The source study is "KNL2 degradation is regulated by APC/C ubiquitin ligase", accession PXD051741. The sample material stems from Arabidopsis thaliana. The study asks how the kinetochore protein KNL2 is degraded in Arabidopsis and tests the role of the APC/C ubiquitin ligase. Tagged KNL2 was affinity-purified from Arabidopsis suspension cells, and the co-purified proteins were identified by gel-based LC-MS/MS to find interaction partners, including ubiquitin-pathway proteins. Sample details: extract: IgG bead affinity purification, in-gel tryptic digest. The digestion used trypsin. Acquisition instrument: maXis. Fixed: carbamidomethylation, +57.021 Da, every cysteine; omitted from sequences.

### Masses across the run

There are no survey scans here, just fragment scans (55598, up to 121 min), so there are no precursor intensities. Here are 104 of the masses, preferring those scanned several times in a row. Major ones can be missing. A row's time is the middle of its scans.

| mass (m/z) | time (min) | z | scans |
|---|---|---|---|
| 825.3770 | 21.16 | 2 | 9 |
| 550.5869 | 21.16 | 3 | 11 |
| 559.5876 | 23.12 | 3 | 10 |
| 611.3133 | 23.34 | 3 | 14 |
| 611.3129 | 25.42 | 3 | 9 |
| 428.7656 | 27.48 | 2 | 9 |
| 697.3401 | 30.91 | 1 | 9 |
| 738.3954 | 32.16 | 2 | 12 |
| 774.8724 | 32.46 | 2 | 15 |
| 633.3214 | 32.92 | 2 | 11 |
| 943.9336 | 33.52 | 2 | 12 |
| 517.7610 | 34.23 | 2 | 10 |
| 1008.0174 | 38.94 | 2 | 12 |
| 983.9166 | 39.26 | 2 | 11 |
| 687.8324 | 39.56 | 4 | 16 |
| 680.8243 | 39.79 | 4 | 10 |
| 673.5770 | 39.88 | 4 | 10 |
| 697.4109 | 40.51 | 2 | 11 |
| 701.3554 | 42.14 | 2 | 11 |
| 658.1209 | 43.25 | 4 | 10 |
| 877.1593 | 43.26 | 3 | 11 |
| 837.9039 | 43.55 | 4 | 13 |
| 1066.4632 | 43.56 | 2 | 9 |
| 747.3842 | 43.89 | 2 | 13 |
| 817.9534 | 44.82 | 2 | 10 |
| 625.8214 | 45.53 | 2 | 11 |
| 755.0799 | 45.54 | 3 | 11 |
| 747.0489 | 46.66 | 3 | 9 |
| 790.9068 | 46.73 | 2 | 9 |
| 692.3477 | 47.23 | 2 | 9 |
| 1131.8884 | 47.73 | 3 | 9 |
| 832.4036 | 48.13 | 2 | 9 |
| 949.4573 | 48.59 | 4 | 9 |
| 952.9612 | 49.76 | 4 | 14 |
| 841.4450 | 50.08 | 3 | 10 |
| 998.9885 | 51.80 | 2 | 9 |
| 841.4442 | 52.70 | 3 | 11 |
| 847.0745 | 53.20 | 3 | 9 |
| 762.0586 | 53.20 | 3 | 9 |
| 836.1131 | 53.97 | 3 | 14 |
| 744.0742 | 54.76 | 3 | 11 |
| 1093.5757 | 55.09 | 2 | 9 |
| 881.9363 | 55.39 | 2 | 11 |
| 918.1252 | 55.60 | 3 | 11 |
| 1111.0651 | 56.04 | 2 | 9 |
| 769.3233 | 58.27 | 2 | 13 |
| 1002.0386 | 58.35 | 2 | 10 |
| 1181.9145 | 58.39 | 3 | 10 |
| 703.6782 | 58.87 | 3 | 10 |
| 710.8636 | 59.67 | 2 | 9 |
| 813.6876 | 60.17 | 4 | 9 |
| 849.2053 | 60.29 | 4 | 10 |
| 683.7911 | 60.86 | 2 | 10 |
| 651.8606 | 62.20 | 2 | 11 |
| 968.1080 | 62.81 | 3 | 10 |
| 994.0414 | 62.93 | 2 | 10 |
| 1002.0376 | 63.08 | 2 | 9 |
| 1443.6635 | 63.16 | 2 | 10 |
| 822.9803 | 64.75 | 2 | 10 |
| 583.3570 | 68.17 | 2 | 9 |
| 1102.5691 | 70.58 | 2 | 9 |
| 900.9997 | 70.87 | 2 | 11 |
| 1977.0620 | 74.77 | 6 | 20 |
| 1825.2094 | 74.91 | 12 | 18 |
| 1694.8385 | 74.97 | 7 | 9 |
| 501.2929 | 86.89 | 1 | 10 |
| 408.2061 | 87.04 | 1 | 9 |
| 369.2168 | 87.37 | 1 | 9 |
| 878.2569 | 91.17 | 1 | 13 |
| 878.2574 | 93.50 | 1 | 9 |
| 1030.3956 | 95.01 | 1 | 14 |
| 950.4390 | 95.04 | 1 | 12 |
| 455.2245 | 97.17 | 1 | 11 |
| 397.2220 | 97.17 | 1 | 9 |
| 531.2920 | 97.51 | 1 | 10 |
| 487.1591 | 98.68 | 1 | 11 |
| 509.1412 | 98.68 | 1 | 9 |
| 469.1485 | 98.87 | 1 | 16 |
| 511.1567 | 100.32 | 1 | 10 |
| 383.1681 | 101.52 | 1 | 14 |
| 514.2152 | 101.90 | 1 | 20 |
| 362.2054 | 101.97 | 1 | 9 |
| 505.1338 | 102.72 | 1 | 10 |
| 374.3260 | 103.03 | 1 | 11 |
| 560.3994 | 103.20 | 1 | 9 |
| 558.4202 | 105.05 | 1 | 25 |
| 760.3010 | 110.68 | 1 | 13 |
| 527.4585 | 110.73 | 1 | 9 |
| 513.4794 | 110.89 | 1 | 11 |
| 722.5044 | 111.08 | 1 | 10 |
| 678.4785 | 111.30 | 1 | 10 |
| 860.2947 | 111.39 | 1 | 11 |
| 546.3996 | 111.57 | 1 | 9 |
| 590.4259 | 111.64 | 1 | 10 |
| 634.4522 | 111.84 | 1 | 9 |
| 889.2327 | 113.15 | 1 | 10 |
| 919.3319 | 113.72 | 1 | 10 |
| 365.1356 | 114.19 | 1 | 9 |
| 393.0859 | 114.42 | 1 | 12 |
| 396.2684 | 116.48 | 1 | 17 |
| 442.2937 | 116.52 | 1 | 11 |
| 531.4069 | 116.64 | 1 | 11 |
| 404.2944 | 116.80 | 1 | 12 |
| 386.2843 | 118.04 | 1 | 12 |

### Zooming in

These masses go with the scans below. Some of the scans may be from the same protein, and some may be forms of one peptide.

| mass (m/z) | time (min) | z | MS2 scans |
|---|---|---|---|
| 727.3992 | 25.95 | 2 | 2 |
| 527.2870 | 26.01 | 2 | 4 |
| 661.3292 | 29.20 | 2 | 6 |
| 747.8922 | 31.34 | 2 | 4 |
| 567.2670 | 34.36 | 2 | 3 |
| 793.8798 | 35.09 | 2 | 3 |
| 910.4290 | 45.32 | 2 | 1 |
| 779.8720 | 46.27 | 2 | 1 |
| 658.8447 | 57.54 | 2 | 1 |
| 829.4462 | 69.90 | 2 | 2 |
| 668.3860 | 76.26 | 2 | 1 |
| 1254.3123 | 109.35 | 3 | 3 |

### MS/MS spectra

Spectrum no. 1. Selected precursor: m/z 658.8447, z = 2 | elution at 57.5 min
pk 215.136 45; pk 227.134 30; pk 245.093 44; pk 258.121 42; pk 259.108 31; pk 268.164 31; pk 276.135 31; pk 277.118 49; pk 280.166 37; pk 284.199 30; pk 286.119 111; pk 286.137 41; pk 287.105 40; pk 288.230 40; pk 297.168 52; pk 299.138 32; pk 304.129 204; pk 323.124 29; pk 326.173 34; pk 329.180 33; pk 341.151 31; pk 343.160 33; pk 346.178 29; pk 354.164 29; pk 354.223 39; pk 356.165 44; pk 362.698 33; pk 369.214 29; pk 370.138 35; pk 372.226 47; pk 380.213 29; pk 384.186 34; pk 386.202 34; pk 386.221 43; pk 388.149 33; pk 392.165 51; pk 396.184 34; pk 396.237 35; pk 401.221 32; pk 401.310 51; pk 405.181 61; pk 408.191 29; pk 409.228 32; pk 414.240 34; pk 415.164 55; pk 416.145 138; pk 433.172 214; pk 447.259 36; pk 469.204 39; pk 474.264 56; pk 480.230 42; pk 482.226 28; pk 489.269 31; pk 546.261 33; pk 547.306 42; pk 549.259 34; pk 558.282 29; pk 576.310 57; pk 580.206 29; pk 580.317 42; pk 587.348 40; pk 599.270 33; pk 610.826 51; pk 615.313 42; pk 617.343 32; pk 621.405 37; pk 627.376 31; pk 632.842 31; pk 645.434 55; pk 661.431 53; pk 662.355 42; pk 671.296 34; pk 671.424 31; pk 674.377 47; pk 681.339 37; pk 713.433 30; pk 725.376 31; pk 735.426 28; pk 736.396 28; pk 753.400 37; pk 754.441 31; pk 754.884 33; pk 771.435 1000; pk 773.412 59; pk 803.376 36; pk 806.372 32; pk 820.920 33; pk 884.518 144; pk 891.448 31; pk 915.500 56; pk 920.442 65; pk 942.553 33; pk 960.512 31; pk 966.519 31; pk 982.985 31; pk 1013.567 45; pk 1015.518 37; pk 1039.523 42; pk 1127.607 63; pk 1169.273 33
Best match: (ac)-FNELPSIAVER
P(correct): 0.80
Annotated peaks:
276.135,a2
284.199,internal IAV
286.119,b2-H2O
287.105,b2-NH3
304.129,b2
329.180,y6-NH3++
369.214,internal PSIA
386.202,y3-NH3
386.221,y7++
405.181,a3
415.164,b3-H2O
416.145,b3-NH3
433.172,b3
474.264,y4
546.261,b4
587.348,y5
674.377,y6
771.435,y7
884.518,y8
1013.567,y9
1127.607,y10

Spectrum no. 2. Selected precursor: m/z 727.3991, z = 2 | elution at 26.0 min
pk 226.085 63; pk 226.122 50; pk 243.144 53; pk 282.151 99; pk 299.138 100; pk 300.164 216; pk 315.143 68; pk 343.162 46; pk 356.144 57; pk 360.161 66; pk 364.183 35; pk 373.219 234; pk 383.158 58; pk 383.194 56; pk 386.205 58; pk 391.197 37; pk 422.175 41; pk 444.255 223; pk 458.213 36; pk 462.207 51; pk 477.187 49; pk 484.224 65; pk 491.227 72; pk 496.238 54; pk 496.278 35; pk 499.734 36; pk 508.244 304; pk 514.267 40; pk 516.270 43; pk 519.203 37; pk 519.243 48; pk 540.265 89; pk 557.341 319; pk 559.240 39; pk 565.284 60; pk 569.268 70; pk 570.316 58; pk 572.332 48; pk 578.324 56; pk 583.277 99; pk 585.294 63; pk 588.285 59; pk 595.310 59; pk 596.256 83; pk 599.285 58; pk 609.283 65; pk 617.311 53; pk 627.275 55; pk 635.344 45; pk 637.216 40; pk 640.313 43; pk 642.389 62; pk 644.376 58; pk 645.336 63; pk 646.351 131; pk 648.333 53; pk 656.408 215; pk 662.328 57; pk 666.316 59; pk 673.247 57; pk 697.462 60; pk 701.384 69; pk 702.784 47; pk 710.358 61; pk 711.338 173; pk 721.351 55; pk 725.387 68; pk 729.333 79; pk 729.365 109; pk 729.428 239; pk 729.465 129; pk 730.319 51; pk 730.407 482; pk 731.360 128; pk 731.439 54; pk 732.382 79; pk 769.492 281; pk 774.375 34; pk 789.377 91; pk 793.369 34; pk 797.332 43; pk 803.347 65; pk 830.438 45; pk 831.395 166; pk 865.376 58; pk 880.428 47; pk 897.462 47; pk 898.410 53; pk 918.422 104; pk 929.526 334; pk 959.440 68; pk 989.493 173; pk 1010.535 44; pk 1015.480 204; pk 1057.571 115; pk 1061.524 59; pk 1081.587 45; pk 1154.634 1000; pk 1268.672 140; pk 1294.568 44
Best match: GKNPQCLVLAPTR
P(correct): 0.99
Annotated peaks:
282.151,b3-H2O
300.164,b3
343.162,b6++
373.219,y3
444.255,y4
508.244,b5-NH3
557.341,y5
656.408,y6
769.492,y7
880.428,b8-NH3
897.462,b8
929.526,y8
1010.535,b9
1057.571,y9
1081.587,b10
1154.634,y10
1268.672,y11

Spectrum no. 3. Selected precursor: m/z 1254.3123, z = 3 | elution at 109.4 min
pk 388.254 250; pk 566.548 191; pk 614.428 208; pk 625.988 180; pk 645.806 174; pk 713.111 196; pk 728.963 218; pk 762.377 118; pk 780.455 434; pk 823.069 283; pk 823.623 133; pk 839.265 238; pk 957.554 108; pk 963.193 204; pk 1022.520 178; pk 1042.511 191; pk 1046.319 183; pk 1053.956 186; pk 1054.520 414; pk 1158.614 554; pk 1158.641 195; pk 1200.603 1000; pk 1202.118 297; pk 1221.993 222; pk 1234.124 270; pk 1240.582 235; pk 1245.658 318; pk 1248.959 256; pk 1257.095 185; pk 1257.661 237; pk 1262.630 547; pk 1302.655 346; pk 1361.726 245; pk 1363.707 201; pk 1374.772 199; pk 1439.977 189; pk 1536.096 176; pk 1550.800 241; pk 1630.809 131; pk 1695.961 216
Best match: GALNLSEVQFVVLDEADQMLQVGFAEDVEIILQK
P(correct): 0.60
Annotated peaks:
388.254,y3
614.428,y5
957.554,y8
1042.511,b10-NH3
1158.614,b11
1257.661,b12
1361.726,y12

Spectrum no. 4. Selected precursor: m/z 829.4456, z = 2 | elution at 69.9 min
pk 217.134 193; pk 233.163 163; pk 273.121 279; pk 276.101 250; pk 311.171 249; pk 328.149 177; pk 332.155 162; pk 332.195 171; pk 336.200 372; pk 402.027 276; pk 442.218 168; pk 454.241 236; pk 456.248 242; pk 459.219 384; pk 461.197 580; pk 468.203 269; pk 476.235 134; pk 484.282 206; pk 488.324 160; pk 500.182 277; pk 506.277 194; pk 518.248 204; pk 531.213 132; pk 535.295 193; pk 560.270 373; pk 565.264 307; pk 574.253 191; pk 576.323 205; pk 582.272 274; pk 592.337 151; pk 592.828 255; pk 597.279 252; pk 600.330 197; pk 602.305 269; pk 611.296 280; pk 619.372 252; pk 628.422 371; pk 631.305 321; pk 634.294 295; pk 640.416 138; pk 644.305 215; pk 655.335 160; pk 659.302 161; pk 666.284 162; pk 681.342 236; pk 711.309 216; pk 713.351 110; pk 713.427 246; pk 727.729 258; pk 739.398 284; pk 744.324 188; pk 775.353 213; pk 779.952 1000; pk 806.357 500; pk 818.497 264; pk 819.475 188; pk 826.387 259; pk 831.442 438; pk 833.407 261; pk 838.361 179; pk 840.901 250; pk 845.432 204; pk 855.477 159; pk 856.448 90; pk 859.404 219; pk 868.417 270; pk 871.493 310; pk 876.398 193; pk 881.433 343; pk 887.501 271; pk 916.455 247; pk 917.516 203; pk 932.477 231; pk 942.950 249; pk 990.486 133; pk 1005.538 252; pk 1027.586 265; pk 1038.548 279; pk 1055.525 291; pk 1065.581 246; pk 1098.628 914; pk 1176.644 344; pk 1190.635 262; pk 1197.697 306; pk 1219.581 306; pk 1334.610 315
Best match: (+26)-FASEVAGVQDLGILGR
P(correct): 0.40
Annotated peaks:
217.134,a2
332.155,b3
461.197,b4
560.270,b5
628.422,y6
631.305,b6
871.493,y8
1027.586,y10
1098.628,y11
1197.697,y12

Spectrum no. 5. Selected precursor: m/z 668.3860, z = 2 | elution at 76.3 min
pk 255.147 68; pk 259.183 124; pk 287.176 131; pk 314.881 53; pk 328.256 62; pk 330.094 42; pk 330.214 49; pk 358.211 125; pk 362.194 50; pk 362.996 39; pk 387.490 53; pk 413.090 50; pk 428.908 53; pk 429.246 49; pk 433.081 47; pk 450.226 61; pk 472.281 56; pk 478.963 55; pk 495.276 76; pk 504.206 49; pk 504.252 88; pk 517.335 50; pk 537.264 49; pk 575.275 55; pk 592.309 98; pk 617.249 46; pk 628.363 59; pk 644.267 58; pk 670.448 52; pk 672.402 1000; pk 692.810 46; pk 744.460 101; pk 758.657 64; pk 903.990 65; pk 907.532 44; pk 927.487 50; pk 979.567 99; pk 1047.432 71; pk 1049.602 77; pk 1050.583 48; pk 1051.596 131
Best match: no peptide assigned

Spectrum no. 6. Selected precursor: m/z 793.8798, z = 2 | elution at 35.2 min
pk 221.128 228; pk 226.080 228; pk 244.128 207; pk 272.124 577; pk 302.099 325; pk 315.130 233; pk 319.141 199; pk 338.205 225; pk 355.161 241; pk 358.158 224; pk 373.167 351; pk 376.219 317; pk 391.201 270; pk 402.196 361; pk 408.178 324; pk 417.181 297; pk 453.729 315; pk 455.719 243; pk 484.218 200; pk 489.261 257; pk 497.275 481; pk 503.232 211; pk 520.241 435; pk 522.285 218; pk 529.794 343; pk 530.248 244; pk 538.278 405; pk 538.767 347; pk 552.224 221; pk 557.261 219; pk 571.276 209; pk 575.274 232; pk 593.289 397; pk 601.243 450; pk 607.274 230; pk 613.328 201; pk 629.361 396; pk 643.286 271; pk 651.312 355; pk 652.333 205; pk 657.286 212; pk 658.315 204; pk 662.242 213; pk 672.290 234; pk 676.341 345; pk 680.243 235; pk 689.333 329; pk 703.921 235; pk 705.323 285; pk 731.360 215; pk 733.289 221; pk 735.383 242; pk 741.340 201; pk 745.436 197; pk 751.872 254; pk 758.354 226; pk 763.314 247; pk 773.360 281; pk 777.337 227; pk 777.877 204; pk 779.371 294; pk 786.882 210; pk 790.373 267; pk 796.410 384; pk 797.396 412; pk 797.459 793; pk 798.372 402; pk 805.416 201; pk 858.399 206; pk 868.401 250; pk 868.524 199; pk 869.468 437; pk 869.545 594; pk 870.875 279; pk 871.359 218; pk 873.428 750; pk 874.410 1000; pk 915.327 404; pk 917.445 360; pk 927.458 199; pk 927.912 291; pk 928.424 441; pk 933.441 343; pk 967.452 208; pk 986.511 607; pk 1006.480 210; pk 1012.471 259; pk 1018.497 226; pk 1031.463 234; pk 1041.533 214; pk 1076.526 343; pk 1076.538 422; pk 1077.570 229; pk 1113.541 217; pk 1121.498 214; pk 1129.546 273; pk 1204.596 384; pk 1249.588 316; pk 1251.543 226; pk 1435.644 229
Best match: AEGEDVIEDVKPTGQ
P(correct): 0.45
Annotated peaks:
402.196,y4
593.289,b11++
601.243,b6
629.361,y6
758.354,y14++
873.428,y8
986.511,y9

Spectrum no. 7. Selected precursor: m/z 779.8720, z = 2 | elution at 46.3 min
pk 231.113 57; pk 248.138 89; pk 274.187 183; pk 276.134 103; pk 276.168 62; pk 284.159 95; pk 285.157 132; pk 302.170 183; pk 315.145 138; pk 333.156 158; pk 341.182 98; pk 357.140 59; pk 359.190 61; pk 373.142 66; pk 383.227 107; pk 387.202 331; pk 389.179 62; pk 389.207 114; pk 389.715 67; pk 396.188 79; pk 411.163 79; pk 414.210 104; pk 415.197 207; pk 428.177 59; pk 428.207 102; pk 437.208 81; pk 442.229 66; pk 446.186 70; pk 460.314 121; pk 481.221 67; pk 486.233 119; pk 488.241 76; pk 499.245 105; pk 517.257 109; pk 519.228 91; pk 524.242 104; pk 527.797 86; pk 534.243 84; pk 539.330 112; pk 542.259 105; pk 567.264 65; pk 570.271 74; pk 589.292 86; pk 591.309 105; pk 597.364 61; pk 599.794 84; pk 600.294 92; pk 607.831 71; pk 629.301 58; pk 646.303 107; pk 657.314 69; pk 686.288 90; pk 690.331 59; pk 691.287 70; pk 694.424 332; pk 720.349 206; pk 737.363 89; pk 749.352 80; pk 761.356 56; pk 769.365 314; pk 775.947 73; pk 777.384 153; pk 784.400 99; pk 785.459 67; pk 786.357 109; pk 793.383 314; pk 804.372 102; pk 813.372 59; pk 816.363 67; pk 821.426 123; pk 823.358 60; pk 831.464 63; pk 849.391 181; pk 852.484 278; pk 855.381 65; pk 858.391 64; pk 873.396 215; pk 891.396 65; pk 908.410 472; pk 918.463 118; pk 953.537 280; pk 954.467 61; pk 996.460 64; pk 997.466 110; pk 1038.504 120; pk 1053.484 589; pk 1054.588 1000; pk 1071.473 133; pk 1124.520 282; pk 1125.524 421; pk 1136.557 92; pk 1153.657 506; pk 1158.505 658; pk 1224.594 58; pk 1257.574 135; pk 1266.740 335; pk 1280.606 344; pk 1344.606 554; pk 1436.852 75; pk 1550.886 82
Best match: TISVSYDGFAEDVR
P(correct): 0.99
Annotated peaks:
274.187,y2
284.159,b3-H2O
302.170,b3
383.227,b4-H2O
589.292,y5
720.349,y13-H2O++
793.383,y7
908.410,y8
1071.473,y9
1158.505,y10
1257.574,y11
1344.606,y12
Further peaks fit a co-eluting peptide: QFGVAGFEESVETR, charge 2, m/z 778.37; its peaks: b2 276.134, y2 276.168, b3 333.156, y5 591.309, y7 849.391, y8 996.460, y9 1053.484, y10 1124.520, y12 1280.606

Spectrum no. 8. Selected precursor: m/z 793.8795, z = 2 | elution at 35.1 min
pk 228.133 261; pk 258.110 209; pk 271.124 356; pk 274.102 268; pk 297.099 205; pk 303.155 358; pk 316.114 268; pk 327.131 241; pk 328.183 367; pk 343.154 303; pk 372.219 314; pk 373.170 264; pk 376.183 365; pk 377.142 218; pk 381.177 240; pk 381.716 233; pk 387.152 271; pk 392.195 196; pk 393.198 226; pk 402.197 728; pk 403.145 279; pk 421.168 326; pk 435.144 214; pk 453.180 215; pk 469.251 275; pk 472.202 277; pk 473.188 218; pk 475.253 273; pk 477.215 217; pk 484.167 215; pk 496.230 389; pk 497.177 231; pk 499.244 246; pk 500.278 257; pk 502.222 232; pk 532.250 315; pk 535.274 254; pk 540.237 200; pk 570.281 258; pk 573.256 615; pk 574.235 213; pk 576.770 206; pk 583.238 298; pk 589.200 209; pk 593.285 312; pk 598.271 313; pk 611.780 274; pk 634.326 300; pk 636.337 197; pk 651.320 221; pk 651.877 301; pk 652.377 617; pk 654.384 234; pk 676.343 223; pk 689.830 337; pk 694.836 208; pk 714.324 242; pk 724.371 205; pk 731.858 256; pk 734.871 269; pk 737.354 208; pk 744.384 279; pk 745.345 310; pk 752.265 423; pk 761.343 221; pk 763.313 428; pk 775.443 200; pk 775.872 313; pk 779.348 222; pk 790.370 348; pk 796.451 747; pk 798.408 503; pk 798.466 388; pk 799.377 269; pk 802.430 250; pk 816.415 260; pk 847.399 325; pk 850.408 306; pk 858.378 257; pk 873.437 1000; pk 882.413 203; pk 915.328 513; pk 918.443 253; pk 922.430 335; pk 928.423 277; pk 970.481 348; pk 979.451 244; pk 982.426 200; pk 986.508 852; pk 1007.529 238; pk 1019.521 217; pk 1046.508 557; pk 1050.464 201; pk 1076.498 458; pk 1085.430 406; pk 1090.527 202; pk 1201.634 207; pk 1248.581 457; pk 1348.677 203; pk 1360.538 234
Best match: AEGEDVIEDVKPTGQ
P(correct): 0.60
Annotated peaks:
258.110,b3
387.152,b4
402.197,y4
484.167,b5-H2O
583.238,b6-H2O
593.285,b11++
714.324,b7
744.384,y7
873.437,y8
986.508,y9

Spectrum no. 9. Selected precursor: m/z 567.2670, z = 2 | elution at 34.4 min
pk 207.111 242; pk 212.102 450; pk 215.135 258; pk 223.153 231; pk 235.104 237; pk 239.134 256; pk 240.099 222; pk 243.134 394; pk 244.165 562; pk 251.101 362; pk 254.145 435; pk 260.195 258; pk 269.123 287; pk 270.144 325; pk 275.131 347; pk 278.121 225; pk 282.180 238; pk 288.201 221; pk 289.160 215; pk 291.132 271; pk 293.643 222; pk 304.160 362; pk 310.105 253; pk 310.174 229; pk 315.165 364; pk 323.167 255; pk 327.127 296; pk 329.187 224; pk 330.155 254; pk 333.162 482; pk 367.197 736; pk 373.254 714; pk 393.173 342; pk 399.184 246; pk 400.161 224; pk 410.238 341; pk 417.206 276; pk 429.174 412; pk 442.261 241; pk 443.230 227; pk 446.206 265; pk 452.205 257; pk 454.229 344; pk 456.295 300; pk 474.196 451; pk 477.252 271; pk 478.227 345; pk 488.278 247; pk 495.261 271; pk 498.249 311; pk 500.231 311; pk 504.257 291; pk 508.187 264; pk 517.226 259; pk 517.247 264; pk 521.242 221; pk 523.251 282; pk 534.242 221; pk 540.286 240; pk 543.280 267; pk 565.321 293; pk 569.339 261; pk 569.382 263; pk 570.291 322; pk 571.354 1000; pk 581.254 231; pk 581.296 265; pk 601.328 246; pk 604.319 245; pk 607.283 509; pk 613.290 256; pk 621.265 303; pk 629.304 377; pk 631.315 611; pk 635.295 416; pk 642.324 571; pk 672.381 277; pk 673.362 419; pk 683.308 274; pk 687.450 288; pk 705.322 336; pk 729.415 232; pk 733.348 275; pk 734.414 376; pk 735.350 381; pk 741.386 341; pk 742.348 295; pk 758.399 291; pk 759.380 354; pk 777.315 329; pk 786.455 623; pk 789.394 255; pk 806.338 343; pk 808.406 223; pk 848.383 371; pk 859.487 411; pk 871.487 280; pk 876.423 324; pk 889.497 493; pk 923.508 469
Best match: QESFFQGYK
P(correct): 0.90
Annotated peaks:
240.099,b2-H2O
310.174,y2
327.127,b3-H2O
367.197,y3
474.196,b4-H2O
478.227,y4-NH3
495.261,y4
621.265,b5-H2O
642.324,y5
789.394,y6
806.338,b7-H2O
876.423,y7

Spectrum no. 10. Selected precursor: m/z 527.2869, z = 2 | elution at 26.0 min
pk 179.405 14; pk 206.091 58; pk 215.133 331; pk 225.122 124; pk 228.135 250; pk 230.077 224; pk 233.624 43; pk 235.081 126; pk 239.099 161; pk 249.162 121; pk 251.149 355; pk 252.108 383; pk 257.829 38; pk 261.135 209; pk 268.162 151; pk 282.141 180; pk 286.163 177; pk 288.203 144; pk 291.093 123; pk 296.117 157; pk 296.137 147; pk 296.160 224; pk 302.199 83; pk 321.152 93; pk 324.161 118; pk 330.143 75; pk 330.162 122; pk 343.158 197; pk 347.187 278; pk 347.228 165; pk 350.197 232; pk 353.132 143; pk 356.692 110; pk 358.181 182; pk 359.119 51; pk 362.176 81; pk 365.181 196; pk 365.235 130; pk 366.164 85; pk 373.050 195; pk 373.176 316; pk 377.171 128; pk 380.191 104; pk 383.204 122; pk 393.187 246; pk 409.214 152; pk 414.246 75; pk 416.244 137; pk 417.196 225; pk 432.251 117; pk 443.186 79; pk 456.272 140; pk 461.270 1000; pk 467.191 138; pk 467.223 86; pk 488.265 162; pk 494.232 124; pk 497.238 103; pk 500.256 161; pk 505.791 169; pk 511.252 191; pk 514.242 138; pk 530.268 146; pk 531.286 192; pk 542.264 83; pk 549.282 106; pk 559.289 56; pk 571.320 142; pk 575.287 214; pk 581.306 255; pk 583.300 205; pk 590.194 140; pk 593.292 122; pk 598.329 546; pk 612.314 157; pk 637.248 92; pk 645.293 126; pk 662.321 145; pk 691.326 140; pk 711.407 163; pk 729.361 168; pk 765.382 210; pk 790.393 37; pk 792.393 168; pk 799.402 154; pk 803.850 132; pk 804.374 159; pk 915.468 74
Best match: NDLLHNLSK
P(correct): 0.99
Annotated peaks:
230.077,b2
343.158,b3
347.228,y3
461.270,y4
575.287,b5-H2O
581.306,y5-NH3
598.329,y5
711.407,y6

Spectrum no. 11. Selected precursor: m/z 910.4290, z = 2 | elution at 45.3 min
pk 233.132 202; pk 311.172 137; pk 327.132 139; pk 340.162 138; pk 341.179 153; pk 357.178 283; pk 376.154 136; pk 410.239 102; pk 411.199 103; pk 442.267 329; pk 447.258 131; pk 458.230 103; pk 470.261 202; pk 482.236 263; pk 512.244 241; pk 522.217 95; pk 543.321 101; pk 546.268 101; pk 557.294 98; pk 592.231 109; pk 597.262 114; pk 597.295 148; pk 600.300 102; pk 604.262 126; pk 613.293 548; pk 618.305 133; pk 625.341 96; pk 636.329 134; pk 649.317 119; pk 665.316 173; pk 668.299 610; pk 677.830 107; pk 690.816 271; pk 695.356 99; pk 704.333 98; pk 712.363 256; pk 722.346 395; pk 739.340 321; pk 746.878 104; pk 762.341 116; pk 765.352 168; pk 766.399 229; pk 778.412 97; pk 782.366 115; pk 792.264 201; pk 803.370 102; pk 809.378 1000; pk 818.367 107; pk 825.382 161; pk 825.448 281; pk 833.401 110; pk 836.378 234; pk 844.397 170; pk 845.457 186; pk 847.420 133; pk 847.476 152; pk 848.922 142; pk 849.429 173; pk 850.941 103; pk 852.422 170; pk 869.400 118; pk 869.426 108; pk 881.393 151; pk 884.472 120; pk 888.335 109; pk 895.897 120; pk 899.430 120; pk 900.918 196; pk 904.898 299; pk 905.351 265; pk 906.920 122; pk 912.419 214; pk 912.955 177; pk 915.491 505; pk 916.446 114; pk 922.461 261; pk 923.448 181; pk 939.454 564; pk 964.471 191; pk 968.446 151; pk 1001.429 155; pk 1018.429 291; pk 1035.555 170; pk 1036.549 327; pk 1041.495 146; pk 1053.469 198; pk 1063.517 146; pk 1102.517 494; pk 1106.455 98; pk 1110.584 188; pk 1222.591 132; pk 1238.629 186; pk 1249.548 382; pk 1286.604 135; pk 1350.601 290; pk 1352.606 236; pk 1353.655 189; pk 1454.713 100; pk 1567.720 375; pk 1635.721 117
Best match: LADGITM(ox)YSIAADSYGR
P(correct): 0.99
Annotated peaks:
357.178,b4
442.267,a5
470.261,b5
482.236,y4
597.262,y5
668.299,y6
739.340,y7
818.367,y15++
852.422,y8
939.454,y9
968.446,b9
1063.517,b10-H2O
1102.517,y10
1249.548,y11
1286.604,y12-CH4SO
1350.601,y12
1635.721,y15

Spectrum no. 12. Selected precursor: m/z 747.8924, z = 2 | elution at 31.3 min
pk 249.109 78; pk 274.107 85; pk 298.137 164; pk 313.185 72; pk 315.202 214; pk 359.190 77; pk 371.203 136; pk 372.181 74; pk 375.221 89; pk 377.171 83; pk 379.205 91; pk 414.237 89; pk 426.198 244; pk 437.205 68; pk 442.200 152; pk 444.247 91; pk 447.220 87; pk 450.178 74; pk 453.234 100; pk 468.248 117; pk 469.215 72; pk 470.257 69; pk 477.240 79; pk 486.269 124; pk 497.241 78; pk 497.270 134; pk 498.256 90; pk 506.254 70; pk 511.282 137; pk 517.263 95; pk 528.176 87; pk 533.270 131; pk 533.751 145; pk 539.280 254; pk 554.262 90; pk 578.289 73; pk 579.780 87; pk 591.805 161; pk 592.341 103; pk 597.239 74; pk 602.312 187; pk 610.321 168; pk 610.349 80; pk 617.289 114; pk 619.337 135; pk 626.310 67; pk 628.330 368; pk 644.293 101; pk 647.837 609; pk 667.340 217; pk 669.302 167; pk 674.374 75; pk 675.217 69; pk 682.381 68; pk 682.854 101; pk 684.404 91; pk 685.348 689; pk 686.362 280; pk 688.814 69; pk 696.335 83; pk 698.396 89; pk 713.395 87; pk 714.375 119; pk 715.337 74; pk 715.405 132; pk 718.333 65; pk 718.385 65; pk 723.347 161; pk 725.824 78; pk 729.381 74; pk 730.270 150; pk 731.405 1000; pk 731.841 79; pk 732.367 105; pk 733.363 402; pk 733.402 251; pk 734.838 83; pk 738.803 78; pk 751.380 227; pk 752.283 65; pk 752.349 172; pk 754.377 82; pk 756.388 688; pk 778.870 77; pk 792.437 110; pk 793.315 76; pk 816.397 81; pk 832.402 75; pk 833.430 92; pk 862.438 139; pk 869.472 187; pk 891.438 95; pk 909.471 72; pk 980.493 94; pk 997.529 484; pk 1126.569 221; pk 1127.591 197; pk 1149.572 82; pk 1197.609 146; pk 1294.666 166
Best match: SLPAEQLAGPSEPAK
P(correct): 0.99
Annotated peaks:
313.185,internal QLA
315.202,y3
426.198,internal PAEQ
444.247,y4
470.257,a5
498.256,b5
539.280,internal PAEQL
610.321,y6-H2O
626.310,b6
628.330,y6
647.837,y13++
667.340,y7-H2O
685.348,y7
756.388,y8
869.472,y9
997.529,y10
1126.569,y11
1197.609,y12
1294.666,y13

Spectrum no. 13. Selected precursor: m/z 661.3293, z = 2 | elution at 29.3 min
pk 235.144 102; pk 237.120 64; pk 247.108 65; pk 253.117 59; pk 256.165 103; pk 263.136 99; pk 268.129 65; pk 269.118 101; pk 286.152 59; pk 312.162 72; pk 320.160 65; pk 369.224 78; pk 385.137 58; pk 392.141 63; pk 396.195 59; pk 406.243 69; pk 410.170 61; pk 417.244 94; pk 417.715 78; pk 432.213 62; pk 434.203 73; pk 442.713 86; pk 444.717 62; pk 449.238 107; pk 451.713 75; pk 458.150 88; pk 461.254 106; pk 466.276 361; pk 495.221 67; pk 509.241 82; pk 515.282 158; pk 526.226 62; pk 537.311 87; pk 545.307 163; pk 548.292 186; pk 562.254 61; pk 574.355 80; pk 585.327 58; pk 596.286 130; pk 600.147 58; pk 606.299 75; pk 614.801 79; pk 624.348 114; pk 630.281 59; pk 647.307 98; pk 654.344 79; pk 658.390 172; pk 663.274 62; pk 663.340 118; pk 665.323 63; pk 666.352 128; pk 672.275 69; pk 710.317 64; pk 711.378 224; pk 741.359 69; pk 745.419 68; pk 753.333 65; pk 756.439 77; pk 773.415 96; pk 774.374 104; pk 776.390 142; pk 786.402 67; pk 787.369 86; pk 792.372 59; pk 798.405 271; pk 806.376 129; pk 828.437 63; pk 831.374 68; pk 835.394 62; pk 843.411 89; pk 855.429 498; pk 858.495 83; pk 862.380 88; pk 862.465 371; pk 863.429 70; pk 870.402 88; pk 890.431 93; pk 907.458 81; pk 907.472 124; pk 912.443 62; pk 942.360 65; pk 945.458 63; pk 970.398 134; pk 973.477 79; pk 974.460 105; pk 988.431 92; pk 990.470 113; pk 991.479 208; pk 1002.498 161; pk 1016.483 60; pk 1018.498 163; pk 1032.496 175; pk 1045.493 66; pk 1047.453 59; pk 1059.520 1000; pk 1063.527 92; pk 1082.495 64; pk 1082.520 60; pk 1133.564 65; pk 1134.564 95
Best match: YVGFGSSSAPPPR
P(correct): 0.99
Annotated peaks:
235.144,a2
263.136,b2
320.160,b3
369.224,y3
466.276,y4
537.311,y5
624.348,y6
711.378,y7
798.405,y8
855.429,y9
1002.498,y10
1059.520,y11

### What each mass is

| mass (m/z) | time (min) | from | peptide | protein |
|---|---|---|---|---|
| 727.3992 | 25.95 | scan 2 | GKNPQCLVLAPTR | RH9 |
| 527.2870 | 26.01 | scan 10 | NDLLHNLSK | HDA19 |
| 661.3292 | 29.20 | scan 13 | YVGFGSSSAPPPR | AGD6 |
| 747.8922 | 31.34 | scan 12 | SLPAEQLAGPSEPAK | NADPH:adrenodoxin oxidoreductase, mitochondrial (A0A7G2F2M8) |
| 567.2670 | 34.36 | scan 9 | QESFFQGYK | NADPH:adrenodoxin oxidoreductase, mitochondrial (A0A7G2F2M8) |
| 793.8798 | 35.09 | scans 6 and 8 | AEGEDVIEDVKPTGQ (uncertain) | At5g05010, if the peptide is right |
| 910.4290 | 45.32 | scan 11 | LADGITM(ox)YSIAADSYGR | RH9 |
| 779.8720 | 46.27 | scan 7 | TISVSYDGFAEDVR | PKP1 |
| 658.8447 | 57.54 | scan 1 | (ac)-FNELPSIAVER (uncertain) | RH9, if the peptide is right |
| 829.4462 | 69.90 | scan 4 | (+26)-FASEVAGVQDLGILGR (only a guess) | EMB1467, if the peptide is right |
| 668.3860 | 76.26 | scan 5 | not assigned | - |
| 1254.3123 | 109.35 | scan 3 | GALNLSEVQFVVLDEADQMLQVGFAEDVEIILQK (uncertain) | RH9, if the peptide is right |

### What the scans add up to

- Scans 2 and 11: 2 peptides of DEAD-box ATP-dependent RNA helicase 9, mitochondrial (RH9, Q9LUW6). These scans cover residues 188-200 and 331-347 of its 610 residues. Scans 1 and 3 may belong here too.
- Scans 9 and 12: 2 peptides of NADPH:adrenodoxin oxidoreductase, mitochondrial (AT9943_LOCUS17308, A0A7G2F2M8). These scans cover residues 416-424 and 679-693 of its 2089 residues.